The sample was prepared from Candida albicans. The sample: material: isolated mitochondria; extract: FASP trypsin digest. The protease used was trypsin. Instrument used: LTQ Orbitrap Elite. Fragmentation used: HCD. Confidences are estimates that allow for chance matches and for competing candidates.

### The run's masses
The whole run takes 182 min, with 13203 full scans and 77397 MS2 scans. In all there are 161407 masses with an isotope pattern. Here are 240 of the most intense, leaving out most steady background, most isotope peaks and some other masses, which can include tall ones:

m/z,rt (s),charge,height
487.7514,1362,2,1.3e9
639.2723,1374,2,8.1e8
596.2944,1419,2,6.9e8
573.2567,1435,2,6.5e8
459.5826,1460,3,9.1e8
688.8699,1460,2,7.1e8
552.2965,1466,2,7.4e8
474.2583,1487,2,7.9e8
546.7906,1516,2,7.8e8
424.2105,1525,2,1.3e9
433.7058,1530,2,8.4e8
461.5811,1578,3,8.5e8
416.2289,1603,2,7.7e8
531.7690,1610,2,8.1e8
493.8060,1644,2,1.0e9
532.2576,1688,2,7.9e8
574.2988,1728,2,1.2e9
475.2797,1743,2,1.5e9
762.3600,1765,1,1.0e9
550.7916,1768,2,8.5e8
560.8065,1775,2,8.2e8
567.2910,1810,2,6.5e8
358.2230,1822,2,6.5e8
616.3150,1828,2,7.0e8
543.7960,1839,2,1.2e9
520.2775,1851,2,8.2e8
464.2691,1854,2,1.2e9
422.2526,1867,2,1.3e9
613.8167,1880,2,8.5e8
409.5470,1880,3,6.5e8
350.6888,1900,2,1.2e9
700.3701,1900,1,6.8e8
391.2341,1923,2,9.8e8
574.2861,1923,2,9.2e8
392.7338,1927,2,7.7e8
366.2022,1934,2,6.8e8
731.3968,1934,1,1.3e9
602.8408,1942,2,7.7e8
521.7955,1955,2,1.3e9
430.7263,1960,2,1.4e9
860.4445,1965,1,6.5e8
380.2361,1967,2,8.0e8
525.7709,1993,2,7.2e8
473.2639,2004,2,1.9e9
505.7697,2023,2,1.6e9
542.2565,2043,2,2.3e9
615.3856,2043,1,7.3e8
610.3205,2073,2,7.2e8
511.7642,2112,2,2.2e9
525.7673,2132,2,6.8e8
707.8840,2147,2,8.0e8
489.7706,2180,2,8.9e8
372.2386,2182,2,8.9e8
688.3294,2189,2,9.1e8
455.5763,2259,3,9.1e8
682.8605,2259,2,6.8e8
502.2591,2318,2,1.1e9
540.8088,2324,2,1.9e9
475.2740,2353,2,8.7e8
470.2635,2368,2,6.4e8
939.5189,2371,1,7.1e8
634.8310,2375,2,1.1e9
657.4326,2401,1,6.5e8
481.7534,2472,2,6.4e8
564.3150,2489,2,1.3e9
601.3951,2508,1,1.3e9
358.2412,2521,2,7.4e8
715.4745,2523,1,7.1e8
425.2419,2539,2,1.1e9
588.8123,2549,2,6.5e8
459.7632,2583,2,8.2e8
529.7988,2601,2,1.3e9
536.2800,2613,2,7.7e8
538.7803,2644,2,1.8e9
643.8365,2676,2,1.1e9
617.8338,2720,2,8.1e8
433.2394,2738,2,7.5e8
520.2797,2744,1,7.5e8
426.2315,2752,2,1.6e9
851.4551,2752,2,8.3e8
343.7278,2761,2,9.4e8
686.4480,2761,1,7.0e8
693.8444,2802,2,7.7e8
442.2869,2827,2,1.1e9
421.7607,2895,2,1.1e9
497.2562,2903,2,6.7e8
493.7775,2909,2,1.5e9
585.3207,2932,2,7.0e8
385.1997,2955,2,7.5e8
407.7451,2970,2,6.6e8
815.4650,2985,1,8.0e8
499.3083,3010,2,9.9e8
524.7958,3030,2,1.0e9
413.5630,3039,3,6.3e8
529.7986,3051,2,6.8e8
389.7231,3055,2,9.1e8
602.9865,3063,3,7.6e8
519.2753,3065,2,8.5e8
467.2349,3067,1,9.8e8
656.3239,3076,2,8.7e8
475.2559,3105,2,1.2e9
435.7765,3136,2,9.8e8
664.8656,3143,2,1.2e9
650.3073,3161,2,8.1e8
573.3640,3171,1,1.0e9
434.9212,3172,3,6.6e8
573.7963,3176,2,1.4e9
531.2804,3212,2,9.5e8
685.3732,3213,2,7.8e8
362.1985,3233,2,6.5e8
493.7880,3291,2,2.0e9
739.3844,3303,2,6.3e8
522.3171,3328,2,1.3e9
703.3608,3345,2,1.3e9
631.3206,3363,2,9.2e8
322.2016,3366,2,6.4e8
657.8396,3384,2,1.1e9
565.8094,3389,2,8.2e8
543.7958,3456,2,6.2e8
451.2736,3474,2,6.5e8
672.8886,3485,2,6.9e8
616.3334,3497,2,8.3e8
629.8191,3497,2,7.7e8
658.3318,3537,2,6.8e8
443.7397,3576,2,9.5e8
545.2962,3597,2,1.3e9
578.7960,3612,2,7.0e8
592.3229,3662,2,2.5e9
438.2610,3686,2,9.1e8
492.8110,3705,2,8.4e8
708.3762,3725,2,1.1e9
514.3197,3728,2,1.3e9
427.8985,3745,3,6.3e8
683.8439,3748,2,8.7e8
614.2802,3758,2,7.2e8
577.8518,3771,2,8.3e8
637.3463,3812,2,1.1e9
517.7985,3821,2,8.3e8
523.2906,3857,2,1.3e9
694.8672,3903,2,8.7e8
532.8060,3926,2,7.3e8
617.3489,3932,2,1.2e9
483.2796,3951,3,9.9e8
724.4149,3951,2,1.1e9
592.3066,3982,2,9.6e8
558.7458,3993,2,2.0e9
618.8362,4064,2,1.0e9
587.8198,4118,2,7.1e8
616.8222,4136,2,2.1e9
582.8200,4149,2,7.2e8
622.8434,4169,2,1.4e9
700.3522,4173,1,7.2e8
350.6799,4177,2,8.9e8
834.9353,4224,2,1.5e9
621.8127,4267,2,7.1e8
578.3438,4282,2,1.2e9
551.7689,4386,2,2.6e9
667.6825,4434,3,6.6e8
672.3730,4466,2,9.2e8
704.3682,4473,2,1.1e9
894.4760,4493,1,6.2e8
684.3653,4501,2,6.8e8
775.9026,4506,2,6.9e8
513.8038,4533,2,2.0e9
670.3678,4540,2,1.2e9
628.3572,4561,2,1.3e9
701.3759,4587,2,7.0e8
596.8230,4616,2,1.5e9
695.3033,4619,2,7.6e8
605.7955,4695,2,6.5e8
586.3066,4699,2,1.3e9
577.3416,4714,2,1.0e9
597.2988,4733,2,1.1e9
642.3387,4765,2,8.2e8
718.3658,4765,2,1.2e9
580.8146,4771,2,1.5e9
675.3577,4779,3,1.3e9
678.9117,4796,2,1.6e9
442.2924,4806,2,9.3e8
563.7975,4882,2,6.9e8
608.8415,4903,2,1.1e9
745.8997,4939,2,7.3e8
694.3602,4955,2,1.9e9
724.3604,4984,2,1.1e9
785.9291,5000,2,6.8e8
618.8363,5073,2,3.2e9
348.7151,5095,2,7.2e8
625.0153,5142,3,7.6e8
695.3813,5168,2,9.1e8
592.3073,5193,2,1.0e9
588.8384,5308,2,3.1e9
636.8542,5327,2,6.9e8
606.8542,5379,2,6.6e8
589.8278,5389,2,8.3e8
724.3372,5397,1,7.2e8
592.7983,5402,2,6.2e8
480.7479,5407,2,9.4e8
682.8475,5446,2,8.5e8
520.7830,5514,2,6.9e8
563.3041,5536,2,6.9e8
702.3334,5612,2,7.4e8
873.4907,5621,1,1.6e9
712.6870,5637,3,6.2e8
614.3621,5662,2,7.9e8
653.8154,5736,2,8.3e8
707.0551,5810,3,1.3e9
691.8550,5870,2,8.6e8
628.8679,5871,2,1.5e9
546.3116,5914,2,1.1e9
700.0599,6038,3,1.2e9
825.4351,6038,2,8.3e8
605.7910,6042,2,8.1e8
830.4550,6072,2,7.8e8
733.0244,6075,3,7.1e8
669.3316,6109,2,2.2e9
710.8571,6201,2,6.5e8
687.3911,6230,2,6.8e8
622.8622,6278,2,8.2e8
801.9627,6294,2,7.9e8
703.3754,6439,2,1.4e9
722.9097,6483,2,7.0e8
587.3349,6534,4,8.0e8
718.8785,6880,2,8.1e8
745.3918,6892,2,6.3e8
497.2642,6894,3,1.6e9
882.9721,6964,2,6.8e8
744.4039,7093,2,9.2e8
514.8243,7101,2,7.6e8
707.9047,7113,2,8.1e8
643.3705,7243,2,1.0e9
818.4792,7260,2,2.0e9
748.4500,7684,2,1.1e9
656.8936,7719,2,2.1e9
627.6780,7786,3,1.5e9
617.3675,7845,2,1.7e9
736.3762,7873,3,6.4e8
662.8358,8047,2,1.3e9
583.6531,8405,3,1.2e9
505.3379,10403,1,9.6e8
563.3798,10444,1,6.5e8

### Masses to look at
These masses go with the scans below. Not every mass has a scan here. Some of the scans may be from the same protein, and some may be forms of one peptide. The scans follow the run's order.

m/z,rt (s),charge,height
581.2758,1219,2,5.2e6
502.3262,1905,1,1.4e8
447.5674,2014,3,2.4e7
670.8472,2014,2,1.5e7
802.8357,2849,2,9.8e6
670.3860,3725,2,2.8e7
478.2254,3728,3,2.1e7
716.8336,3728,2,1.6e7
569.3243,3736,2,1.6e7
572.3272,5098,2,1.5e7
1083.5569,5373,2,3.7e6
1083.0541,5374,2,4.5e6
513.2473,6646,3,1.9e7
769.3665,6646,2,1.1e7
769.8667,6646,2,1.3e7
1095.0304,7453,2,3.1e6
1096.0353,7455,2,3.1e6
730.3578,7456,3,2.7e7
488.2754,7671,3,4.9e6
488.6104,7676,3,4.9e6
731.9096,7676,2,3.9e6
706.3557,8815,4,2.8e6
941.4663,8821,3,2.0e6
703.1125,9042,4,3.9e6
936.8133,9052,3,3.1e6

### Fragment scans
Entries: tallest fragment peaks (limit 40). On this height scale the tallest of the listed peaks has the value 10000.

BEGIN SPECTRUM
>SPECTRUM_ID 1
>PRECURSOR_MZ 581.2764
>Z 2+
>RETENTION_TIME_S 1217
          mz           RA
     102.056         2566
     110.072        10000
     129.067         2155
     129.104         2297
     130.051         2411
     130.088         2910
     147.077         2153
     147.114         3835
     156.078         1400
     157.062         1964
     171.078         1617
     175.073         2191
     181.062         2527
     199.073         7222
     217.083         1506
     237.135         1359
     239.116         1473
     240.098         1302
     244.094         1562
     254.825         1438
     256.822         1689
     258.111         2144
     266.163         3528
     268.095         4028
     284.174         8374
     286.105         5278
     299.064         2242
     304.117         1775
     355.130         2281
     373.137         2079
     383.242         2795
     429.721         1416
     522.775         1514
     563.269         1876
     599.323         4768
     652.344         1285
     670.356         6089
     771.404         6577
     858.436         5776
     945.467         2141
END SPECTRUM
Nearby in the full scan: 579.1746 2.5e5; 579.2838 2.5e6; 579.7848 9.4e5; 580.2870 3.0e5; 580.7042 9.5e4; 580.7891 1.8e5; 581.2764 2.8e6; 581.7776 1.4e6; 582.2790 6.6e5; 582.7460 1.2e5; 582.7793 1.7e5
Suggested sequence: [Acetyl]-SSSSTASEVHK
Match confidence: near certain, 99%
Not ruled out: nothing close
Peak assignments:
  102.06 a1
  110.07 Imm-H
  129.10 y1-H2O
  130.05 b1
  130.09 y1-NH3
  147.08 internal-SS-CO
  147.11 y1
  157.06 internal-SS-H2O
  175.07 internal-SS
  199.07 b2-H2O
  217.08 b2
  237.14 internal-VH
  266.16 y2-H2O
  284.17 y2
  286.11 b3-H2O
  304.12 b3
  373.14 b4-H2O
  383.24 y3
  429.72 y8^2
  599.32 y5
  652.34 y6-H2O
  670.36 y6
  771.40 y7
  858.44 y8
  945.47 y9

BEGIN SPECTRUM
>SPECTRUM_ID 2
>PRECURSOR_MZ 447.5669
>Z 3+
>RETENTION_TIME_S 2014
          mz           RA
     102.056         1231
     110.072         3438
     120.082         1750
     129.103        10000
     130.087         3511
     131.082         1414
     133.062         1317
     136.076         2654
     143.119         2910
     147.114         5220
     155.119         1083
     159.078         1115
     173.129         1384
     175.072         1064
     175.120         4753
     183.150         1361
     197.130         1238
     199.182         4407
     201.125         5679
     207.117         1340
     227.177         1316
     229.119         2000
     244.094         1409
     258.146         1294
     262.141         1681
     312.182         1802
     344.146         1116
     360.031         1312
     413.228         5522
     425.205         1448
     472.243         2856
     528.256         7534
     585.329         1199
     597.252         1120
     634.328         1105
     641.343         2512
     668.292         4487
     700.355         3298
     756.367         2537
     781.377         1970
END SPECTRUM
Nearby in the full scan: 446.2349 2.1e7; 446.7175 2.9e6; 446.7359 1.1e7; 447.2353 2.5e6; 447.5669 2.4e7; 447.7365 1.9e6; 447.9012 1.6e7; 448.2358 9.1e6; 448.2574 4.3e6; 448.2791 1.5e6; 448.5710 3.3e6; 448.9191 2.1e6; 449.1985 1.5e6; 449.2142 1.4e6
Suggested sequence: KVEDIDIDTHR
Match confidence: near certain, 99%
Not ruled out: nothing close
Peak assignments:
  102.06 Imm-E
  110.07 Imm-H
  175.12 y1
  207.12 y3^2
  312.18 y2
  344.15 internal-VED
  413.23 y3
  472.24 b4
  528.26 y4
  585.33 b5
  641.34 y5
  700.36 b6
  756.37 y6
Apparently also in the isolation window: ILAGDYDK [z=2] - y1 147.11, b2 227.18, y2 262.14, y3 425.21, y5 597.25, y6 668.29, y7 781.38

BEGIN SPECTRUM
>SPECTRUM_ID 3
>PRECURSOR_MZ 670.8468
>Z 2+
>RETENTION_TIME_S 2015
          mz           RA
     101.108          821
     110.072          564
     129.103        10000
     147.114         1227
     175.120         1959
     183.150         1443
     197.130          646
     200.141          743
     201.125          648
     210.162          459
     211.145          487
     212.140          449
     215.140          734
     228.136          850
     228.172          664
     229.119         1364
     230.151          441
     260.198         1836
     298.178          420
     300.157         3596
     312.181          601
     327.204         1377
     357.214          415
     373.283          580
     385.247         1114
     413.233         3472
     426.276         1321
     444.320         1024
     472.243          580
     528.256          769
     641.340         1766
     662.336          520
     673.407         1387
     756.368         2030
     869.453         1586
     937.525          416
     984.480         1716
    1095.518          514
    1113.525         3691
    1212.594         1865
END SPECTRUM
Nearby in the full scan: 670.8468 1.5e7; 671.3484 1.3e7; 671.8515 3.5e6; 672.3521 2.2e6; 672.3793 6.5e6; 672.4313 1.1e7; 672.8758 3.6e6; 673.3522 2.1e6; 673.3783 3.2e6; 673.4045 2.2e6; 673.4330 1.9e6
The same neutral mass as scan 2, in a different charge state and at about the same time. The peaks in common include scan 2's b4, y1, y2, y4, y5 and y6.
Suggested sequence: KVEDIDIDTHR
Match confidence: near certain, 99%
Not ruled out: nothing close
Peak assignments:
  101.11 a1
  110.07 Imm-H
  175.12 y1
  201.13 internal-VE-CO
  210.16 b2-H2O
  211.15 b2-NH3
  228.17 b2
  229.12 internal-VE
  312.18 y2
  357.21 b3
  472.24 b4
  528.26 y4
  641.34 y5
  662.34 precursor-NH3^2
  756.37 y6
  869.45 y7
  984.48 y8
  1095.52 y9-H2O
  1113.53 y9
  1212.59 y10

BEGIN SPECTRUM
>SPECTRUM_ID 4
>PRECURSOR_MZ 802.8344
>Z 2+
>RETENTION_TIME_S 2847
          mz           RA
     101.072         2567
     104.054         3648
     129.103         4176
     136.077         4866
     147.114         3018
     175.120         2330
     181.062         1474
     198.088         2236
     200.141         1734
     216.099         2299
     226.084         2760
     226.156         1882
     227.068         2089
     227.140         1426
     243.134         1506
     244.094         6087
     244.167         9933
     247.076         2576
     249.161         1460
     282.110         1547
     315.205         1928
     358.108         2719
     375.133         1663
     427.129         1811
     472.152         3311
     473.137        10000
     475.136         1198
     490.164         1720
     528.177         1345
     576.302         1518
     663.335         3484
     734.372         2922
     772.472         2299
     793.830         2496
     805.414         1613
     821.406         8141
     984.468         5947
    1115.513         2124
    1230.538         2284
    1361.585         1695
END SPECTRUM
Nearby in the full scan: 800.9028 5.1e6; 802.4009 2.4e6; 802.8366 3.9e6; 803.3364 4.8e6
Suggested sequence: QDMDMYSASSSSAPK
Match confidence: near certain, 99%
Not ruled out: nothing close
Peak assignments:
  101.07 a1
  104.05 Imm-M
  129.10 y1-H2O
  136.08 Imm-Y
  147.11 y1
  216.10 a2
  226.08 b2-H2O
  226.16 y2-H2O
  227.07 b2-NH3
  227.14 y2-NH3
  244.09 b2
  244.17 y2
  247.08 internal-DM
  315.21 y3
  358.11 b3-NH3
  375.13 b3
  472.15 b4-H2O
  473.14 b4-NH3
  490.16 b4
  576.30 y6
  663.34 y7
  734.37 y8
  793.83 precursor-H2O^2
  821.41 y9
  984.47 y10
  1115.51 y11
  1230.54 y12
  1361.59 y13

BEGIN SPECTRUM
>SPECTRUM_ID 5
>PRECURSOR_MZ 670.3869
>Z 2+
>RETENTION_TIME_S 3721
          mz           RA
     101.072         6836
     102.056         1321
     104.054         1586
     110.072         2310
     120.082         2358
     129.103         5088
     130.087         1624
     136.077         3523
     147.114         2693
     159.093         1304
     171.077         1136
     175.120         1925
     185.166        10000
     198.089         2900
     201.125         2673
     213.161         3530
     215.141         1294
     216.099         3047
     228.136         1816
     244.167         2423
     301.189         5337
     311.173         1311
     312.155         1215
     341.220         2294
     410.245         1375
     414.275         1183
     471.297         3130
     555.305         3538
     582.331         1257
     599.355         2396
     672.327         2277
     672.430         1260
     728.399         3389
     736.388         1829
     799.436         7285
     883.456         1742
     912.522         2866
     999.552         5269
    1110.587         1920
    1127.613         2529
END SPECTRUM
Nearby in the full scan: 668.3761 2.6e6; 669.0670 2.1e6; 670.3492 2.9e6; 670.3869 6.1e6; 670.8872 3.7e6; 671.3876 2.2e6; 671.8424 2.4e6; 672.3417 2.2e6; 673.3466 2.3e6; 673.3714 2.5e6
Suggested sequence: LVQSLAEQGLGPK
Match confidence: near certain, 99%
Not ruled out: nothing close
Peak assignments:
  101.07 Imm-Q
  102.06 Imm-E
  129.10 y1-H2O
  130.09 y1-NH3
  147.11 y1
  185.17 a2
  198.09 internal-QS-H2O
  201.13 internal-SL
  213.16 b2
  216.10 internal-QS
  228.14 internal-VQ
  244.17 y2
  301.19 y3
  341.22 b3
  410.25 b4-H2O
  414.28 y4
  471.30 y5
  555.31 y11-H2O^2
  582.33 y6-NH3
  599.36 y6
  728.40 y7
  799.44 y8
  912.52 y9
  999.55 y10
  1110.59 y11-NH3
  1127.61 y11

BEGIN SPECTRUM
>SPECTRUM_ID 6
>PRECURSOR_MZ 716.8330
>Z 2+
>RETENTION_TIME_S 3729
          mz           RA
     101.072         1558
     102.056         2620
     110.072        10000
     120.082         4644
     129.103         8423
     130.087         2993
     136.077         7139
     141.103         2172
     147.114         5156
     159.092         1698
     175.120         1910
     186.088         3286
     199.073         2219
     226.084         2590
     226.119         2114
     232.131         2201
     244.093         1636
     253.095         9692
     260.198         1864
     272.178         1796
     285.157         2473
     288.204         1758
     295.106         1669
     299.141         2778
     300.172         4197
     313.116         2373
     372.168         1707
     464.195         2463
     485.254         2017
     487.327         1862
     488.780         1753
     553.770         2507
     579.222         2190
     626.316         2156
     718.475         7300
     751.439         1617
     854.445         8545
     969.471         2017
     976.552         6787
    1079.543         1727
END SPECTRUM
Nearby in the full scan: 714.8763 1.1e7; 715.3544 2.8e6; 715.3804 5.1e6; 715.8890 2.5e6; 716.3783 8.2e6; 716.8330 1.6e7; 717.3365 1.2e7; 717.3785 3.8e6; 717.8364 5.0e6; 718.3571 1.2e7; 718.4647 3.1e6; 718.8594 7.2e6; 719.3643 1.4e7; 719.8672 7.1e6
Suggested sequence: YYHDPGAFTSFK
Match confidence: very likely, 90%
Not ruled out: nothing close
Peak assignments:
  110.07 Imm-H
  120.08 Imm-F
  129.10 y1-H2O
  130.09 y1-NH3
  136.08 Imm-Y
  147.11 y1
  226.12 internal-PGA
  299.14 a2
  464.20 b3
  553.77 y10^2
  579.22 b4
  854.45 y8
  969.47 y9

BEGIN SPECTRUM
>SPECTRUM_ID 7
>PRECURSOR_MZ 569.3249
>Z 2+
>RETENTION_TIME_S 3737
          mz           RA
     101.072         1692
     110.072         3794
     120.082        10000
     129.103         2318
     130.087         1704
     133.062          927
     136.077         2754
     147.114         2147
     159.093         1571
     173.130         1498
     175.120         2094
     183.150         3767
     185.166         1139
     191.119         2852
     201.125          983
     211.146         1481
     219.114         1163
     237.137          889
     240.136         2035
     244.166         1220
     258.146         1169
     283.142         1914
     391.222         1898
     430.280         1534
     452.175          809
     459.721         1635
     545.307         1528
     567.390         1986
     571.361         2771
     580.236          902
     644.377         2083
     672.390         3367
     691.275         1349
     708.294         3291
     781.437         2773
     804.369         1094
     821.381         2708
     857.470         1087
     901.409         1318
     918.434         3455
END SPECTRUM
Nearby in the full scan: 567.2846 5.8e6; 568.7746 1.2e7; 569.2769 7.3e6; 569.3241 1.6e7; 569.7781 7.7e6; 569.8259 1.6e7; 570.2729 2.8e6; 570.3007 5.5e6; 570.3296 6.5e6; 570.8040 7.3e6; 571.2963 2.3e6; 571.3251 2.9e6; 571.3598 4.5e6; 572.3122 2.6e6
Suggested sequence: not identified

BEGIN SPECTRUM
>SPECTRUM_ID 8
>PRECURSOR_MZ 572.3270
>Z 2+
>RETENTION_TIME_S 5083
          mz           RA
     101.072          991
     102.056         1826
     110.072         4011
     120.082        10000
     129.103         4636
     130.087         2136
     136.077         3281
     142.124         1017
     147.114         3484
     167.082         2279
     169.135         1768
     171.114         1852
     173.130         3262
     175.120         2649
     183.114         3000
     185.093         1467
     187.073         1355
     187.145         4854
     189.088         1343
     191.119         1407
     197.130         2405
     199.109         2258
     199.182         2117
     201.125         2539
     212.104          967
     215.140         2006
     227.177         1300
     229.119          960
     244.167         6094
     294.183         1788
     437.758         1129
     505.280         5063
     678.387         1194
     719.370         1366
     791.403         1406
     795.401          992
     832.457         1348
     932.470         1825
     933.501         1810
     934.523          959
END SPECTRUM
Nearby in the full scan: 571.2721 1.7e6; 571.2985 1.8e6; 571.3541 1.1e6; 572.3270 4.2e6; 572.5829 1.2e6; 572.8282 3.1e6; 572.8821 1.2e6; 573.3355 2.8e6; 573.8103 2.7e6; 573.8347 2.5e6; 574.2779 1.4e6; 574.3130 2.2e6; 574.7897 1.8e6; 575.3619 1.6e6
Suggested sequence: IPTIVDPNFK
Match confidence: near certain, 99%
Not ruled out: nothing close
Peak assignments:
  120.08 Imm-F
  129.10 y1-H2O
  130.09 y1-NH3
  147.11 y1
  294.18 y2
  505.28 y4
  719.37 y6
  832.46 y7
  933.50 y8

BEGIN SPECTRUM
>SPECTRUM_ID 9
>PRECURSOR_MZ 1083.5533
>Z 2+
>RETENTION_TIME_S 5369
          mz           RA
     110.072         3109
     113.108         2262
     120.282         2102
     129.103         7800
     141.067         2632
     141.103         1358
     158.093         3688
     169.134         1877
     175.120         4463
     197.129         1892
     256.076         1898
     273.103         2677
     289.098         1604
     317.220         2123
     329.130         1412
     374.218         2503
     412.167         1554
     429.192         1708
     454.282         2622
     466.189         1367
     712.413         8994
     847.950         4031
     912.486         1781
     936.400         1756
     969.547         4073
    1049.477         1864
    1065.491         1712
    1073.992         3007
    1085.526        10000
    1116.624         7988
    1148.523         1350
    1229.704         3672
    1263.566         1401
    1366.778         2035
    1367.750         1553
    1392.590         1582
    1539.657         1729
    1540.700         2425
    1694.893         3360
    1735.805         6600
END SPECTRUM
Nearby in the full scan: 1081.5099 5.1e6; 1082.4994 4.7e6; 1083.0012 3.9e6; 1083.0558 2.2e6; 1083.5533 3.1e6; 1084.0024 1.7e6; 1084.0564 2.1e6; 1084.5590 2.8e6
Suggested sequence: VNEGAPAC[Carbamidomethyl]HIFGSIPVNQVR with an M+1 precursor
Match confidence: very likely, 90%
Not ruled out: nothing close
Peak assignments:
  110.07 Imm-H
  158.09 y1-NH3
  169.13 internal-PV-CO
  175.12 y1
  197.13 internal-PV
  329.13 internal-PAC[Carbamidomethyl]
  466.19 internal-PAC[Carbamidomethyl]H
  712.41 y6
  847.95 y15^2
  936.40 b9
  969.55 y9
  1049.48 b10
  1116.62 y10
  1229.70 y11
  1366.78 y12
  1694.89 y15

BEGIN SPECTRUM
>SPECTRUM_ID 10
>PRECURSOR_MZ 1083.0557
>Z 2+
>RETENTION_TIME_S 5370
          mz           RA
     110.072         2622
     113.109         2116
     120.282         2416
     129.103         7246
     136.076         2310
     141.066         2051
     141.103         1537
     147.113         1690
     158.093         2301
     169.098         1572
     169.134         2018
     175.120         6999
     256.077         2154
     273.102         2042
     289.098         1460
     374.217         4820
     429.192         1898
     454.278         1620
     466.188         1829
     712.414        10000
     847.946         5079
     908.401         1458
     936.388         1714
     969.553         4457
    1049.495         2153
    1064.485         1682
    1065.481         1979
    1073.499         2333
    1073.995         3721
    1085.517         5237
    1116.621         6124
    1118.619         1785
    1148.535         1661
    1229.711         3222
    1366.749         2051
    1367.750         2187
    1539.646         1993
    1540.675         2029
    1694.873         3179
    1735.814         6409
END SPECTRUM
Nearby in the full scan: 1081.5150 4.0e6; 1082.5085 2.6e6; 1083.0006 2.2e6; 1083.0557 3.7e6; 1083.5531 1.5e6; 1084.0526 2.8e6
Suggested sequence: VNEGAPAC[Carbamidomethyl]HIFGSIPVNQVR
Match confidence: very likely, 90%
Not ruled out: nothing close
Peak assignments:
  110.07 Imm-H
  141.10 internal-AP-CO
  158.09 y1-NH3
  169.10 internal-AP
  175.12 y1
  466.19 internal-PAC[Carbamidomethyl]H
  712.41 y6
  847.95 y15^2
  936.39 b9
  969.55 y9
  1049.50 b10
  1116.62 y10
  1229.71 y11
  1366.75 y12
  1367.75 y12 M+1
  1694.87 y15

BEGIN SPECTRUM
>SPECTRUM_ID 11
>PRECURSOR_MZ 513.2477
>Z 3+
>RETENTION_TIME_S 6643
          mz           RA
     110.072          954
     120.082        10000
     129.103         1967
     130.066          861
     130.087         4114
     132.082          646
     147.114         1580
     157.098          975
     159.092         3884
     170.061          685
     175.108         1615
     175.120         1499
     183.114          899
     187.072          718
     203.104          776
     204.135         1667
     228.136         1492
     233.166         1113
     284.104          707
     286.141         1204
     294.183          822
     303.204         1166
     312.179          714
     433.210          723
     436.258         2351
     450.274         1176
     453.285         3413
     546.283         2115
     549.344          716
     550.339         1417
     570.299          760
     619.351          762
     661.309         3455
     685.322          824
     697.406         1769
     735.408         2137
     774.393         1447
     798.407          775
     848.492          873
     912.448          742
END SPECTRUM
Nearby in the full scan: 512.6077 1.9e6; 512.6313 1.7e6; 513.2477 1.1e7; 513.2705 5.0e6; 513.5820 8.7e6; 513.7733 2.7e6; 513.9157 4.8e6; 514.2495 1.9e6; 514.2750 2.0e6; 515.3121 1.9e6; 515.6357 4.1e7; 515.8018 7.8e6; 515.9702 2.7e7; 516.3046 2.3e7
Suggested sequence: TTWNNFIDSFHR
Match confidence: near certain, 99%
Not ruled out: nothing close
Peak assignments:
  110.07 Imm-H
  120.08 Imm-F
  159.09 Imm-W
  175.11 a2
  175.12 y1
  203.10 b2
  312.18 y2
  546.28 y4
  661.31 y5
  774.39 y6
Apparently also in the isolation window: LNIDFFEK [z=2] - y1 147.11, b2 228.14, y4 570.30, y5 685.32, y6 798.41, y7 912.45

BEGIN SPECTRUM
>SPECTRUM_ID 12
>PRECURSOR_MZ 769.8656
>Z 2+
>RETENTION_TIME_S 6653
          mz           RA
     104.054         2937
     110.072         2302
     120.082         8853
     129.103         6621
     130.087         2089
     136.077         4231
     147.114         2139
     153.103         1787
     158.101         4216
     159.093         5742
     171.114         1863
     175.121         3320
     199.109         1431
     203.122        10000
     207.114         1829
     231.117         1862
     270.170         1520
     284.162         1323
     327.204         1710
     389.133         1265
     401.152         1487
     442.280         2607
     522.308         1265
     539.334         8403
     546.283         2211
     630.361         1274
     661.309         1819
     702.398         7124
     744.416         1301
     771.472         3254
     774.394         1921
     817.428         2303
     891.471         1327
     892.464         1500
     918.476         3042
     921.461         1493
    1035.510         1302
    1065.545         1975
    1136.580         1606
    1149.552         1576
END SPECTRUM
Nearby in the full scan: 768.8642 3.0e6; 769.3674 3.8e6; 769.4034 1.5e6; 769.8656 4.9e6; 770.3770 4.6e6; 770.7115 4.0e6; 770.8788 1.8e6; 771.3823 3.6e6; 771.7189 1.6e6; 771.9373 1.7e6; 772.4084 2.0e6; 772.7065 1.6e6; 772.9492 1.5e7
Suggested sequence: TTWNNFIDSFHR with an M+1 precursor
Match confidence: very likely, 95%
Not ruled out: nothing close
Peak assignments:
  110.07 Imm-H
  120.08 Imm-F
  159.09 Imm-W
  175.12 y1
  546.28 y4
  661.31 y5
  774.39 y6
  921.46 y7
  1035.51 y8
  1149.55 y9

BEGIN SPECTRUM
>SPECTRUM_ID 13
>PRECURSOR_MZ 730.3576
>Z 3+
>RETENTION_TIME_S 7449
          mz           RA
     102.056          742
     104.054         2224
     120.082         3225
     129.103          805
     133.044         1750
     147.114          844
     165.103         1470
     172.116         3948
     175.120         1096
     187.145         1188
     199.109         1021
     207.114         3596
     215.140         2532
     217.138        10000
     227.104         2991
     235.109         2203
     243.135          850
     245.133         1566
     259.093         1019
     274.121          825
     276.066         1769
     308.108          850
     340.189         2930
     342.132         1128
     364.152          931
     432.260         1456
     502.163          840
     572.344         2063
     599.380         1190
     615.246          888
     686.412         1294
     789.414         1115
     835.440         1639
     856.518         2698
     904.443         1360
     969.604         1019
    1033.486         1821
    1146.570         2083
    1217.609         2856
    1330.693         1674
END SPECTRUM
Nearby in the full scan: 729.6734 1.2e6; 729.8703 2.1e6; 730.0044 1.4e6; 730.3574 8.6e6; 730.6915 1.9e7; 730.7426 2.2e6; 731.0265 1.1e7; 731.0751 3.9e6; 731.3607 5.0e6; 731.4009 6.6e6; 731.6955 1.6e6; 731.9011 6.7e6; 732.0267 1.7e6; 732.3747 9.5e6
Suggested sequence: MIC[Carbamidomethyl]DPELLALEDLEDKER
Match confidence: near certain, 99%
Not ruled out: nothing close
Peak assignments:
  102.06 Imm-E
  104.05 Imm-M
  133.04 Imm-C(cam)
  175.12 y1
  217.14 a2
  245.13 b2
  340.19 internal-PEL
  342.13 internal-DPE
  432.26 y3
  502.16 internal-C[Carbamidomethyl]DPE
  789.41 y6
  835.44 y14^2
  904.44 y7
  1033.49 y8
  1146.57 y9
  1217.61 y10
  1330.69 y11

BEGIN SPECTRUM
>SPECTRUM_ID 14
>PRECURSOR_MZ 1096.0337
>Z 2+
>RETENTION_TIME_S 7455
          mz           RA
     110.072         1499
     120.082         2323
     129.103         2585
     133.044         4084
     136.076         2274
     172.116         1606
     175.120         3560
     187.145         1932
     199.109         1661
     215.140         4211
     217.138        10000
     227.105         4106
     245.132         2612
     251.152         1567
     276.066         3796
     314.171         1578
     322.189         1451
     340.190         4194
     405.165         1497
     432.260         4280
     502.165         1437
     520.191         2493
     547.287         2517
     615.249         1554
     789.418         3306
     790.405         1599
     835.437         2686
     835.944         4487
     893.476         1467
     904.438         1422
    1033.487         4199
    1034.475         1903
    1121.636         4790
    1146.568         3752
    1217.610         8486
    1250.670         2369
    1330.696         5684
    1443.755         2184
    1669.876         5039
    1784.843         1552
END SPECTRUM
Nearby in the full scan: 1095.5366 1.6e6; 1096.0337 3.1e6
Suggested sequence: MIC[Carbamidomethyl]DPELLALEDLEDKER with an M+2 precursor
Match confidence: near certain, 99%
Not ruled out: nothing close
Peak assignments:
  133.04 Imm-C(cam)
  175.12 y1
  199.11 internal-PE-CO
  217.14 a2
  227.11 internal-PE
  245.13 b2
  276.07 internal-C[Carbamidomethyl]D
  314.17 internal-ALE
  340.19 internal-PEL
  405.17 b3
  432.26 y3
  502.17 internal-C[Carbamidomethyl]DPE
  520.19 b4
  547.29 y4
  789.42 y6
  835.44 y14^2
  835.94 y14^2 M+1
  904.44 y7
  1033.49 y8
  1146.57 y9
  1217.61 y10
  1330.70 y11
  1669.88 y14

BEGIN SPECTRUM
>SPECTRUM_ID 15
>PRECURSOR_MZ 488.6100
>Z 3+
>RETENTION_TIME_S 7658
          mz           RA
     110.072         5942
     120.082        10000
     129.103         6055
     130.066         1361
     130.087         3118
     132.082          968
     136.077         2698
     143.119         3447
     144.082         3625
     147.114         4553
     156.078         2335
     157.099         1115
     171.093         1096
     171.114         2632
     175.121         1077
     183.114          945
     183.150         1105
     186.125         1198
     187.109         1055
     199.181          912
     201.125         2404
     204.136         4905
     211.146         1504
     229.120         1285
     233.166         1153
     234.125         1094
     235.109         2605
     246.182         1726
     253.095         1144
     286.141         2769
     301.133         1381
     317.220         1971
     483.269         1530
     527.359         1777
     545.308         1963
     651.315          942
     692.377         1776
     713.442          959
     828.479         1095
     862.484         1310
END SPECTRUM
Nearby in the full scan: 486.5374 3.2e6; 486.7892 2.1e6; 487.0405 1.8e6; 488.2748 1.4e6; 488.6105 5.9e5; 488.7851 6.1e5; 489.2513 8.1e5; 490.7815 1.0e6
Suggested sequence: VGIDIHDWPLLGK with an M+1 precursor
Match confidence: near certain, 99%
Not ruled out: nothing close
Peak assignments:
  110.07 Imm-H
  129.10 a2
  130.09 y1-NH3
  147.11 y1
  157.10 b2
  186.13 y2-H2O
  187.11 y2-NH3
  204.14 y2
  286.14 internal-GID
  317.22 y3
  483.27 y8^2
  527.36 y5
  713.44 y6

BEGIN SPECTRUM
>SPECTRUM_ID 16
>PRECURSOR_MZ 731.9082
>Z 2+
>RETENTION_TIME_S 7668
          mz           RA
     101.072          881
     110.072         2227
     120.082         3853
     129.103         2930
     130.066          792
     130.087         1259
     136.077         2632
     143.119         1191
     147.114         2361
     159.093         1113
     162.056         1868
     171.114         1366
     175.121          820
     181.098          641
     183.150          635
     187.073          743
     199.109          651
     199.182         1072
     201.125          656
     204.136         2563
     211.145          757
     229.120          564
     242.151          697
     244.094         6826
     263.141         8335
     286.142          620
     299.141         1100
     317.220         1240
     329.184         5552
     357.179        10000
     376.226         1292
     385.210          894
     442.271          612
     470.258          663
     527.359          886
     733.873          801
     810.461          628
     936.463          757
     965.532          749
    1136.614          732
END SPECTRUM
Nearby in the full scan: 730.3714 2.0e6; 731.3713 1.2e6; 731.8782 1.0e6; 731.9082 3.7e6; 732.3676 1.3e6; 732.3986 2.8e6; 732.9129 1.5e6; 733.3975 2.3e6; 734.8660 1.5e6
Suggested sequence: VGIDIHDWPLLGK
Match confidence: near certain, 99%
Not ruled out: nothing close
Peak assignments:
  110.07 Imm-H
  129.10 a2
  130.09 y1-NH3
  147.11 y1
  159.09 Imm-W
  204.14 y2
  286.14 internal-GID
  317.22 y3
  385.21 b4
  527.36 y5
  810.46 y7-H2O
  936.46 b8
  965.53 y8

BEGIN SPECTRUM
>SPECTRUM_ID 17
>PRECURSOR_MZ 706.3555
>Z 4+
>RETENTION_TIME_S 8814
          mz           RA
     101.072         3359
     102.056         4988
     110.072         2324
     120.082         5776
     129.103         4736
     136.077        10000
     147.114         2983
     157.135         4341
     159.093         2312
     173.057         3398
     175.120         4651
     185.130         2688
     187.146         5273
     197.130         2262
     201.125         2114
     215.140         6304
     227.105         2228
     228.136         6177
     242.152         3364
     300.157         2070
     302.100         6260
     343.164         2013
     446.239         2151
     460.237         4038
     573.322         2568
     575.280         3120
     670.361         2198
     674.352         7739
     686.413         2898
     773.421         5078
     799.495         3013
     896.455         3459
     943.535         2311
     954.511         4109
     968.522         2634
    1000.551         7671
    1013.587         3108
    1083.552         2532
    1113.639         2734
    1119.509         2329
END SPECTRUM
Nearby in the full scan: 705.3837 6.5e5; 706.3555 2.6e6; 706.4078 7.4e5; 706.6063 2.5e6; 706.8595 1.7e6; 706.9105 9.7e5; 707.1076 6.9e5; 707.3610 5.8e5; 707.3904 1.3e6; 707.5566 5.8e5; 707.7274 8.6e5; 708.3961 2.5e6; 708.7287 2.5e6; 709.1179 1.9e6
Suggested sequence: DGEITISQTGAILQYLADNYDKEHK
Match confidence: toss-up, 60%
Not ruled out: nothing close
Peak assignments:
  101.07 Imm-Q
  102.06 Imm-E
  110.07 Imm-H
  129.10 y1-H2O
  136.08 Imm-Y
  147.11 y1
  173.06 b2
  302.10 b3
  1119.51 y9

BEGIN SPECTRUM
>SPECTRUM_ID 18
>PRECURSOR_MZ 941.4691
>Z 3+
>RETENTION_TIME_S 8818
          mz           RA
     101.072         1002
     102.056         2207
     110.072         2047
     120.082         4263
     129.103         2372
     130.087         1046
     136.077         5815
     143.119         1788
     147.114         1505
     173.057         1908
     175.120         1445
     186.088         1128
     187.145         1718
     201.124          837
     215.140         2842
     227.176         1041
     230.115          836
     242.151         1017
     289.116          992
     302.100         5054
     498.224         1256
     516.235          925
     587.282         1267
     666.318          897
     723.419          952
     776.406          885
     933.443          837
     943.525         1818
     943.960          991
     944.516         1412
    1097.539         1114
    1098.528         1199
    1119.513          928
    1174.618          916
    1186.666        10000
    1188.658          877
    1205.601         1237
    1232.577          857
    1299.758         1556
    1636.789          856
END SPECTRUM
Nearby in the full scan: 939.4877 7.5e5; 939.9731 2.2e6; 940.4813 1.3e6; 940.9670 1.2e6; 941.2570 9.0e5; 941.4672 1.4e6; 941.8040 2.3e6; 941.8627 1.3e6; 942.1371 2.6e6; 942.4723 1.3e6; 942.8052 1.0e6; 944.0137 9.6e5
Suggested sequence: DGEITISQTGAILQYLADNYDKEHK
Match confidence: very likely, 90%
Not ruled out: nothing close
Peak assignments:
  101.07 Imm-Q
  102.06 Imm-E
  110.07 Imm-H
  129.10 y1-H2O
  130.09 y1-NH3
  136.08 Imm-Y
  147.11 y1
  173.06 b2
  230.12 internal-TGA
  242.15 internal-GAI
  302.10 b3
  498.22 b5-H2O
  516.24 b5
  933.44 y7
  1097.54 y19^2
  1119.51 y9
  1205.60 b22^2
  1232.58 y10
  1636.79 y13

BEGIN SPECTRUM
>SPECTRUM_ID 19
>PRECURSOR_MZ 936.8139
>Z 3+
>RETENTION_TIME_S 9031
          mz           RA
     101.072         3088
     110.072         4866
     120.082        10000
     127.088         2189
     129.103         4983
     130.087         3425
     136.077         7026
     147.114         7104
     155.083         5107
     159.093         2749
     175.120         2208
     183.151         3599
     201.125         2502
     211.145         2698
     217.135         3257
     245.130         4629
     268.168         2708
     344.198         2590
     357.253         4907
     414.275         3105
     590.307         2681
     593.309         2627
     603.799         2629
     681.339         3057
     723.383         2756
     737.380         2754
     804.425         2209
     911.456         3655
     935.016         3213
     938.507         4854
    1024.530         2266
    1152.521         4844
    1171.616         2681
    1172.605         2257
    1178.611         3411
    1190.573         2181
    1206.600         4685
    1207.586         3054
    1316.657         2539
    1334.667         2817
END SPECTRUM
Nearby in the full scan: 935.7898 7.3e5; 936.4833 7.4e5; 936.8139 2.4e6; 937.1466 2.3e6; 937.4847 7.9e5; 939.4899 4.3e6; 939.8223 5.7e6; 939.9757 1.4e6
Suggested sequence: VDQSTHRPDGIPGIYFLYDFEPIK with an M+1 precursor
Match confidence: very likely, 90%
Not ruled out: nothing close
Peak assignments:
  101.07 Imm-Q
  110.07 Imm-H
  120.08 Imm-F
  127.09 internal-PG-CO
  129.10 y1-H2O
  130.09 y1-NH3
  136.08 Imm-Y
  147.11 y1
  155.08 internal-PG
  183.15 internal-IP-CO
  211.15 internal-IP
  268.17 internal-GIP
  357.25 y3
  603.80 b11^2
  737.38 b14^2
  911.46 y7
  1024.53 y8
  1171.62 y9
  1206.60 b11
  1316.66 y10-H2O
  1334.67 y10

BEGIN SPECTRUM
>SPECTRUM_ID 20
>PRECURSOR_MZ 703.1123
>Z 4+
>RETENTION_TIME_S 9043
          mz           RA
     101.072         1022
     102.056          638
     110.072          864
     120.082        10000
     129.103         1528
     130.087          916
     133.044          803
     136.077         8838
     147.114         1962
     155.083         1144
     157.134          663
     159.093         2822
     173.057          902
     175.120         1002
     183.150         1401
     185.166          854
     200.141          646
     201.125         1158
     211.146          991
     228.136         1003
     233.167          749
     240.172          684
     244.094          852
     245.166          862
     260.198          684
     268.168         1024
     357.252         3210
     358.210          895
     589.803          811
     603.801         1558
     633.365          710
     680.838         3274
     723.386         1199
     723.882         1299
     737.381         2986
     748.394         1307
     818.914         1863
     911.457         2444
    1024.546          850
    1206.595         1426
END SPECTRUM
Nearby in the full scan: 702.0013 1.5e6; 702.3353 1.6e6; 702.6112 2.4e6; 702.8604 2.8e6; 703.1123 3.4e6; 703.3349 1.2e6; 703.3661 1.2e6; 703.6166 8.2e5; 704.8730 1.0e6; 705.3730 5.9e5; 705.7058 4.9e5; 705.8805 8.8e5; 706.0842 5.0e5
Suggested sequence: VDQSTHRPDGIPGIYFLYDFEPIK with an M+2 precursor
Match confidence: very likely, 90%
Not ruled out: nothing close
Peak assignments:
  101.07 Imm-Q
  102.06 Imm-E
  110.07 Imm-H
  120.08 Imm-F
  129.10 y1-H2O
  130.09 y1-NH3
  136.08 Imm-Y
  147.11 y1
  155.08 internal-PG
  173.06 internal-DG
  183.15 internal-IP-CO
  211.15 internal-IP
  244.09 internal-DQ
  260.20 y2
  268.17 internal-GIP
  357.25 y3
  603.80 b11^2
  633.37 y5
  680.84 b13^2
  737.38 b14^2
  748.39 y6
  818.91 b15^2
  911.46 y7
  1024.55 y8
  1206.60 b11

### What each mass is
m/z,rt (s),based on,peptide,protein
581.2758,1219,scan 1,[Acetyl]-SSSSTASEVHK,GNP2
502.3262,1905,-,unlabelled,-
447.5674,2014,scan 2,KVEDIDIDTHR,GNP2
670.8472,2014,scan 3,KVEDIDIDTHR,GNP2
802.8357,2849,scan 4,QDMDMYSASSSSAPK,GNP2
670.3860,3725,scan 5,LVQSLAEQGLGPK,GNP2
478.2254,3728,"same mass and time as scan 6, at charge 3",YYHDPGAFTSFK,GNP2
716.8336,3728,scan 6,YYHDPGAFTSFK,GNP2
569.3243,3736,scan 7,unlabelled,-
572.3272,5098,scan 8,IPTIVDPNFK,GST2
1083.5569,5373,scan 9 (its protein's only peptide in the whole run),VNEGAPAC[Carbamidomethyl]HIFGSIPVNQVR with an M+1 precursor,Endoplasmic reticulum-Golgi intermediate compartment protein (Q5ANG2) (rests on one peptide)
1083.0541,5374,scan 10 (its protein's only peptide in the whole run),VNEGAPAC[Carbamidomethyl]HIFGSIPVNQVR,Endoplasmic reticulum-Golgi intermediate compartment protein (Q5ANG2) (rests on one peptide)
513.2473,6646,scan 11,TTWNNFIDSFHR,GNP2
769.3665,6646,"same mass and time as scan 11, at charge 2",TTWNNFIDSFHR,GNP2
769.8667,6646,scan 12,TTWNNFIDSFHR with an M+1 precursor,GNP2
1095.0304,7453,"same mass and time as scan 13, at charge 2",MIC[Carbamidomethyl]DPELLALEDLEDKER,GNP2
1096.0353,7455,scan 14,MIC[Carbamidomethyl]DPELLALEDLEDKER with an M+2 precursor,GNP2
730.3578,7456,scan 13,MIC[Carbamidomethyl]DPELLALEDLEDKER,GNP2
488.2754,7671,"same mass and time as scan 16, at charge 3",VGIDIHDWPLLGK,GST2
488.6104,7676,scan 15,VGIDIHDWPLLGK with an M+1 precursor,GST2
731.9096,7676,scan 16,VGIDIHDWPLLGK,GST2
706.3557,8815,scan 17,DGEITISQTGAILQYLADNYDKEHK (uncertain),"GST2, if the peptide is right"
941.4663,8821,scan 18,DGEITISQTGAILQYLADNYDKEHK,GST2
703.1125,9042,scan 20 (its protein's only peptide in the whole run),VDQSTHRPDGIPGIYFLYDFEPIK with an M+2 precursor,Endoplasmic reticulum-Golgi intermediate compartment protein (Q5ANG2) (rests on one peptide)
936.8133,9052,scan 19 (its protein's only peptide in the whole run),VDQSTHRPDGIPGIYFLYDFEPIK with an M+1 precursor,Endoplasmic reticulum-Golgi intermediate compartment protein (Q5ANG2) (rests on one peptide)

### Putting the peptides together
- Scans 1, 2, 3, 4, 5, 6, 11, 12, 13 and 14: 7 peptides of Amino acid permease/ SLC12A domain-containing protein (GNP2, A0A1D8PU37). These scans cover residues 2-12, 22-48, 238-249, 366-378 and 527-555 of its 571 residues.
- Scans 8, 15, 16 and 18: 3 peptides of Gst2p (GST2, Q5AFB4). These scans cover residues 55-89 and 186-198 of its 219 residues. Scan 17 may belong here too.
- Scans 9, 10, 19 and 20: 2 peptides of Endoplasmic reticulum-Golgi intermediate compartment protein (CAALFM_C304780CA, Q5ANG2). These scans cover residues 148-167 and 260-283 of its 345 residues.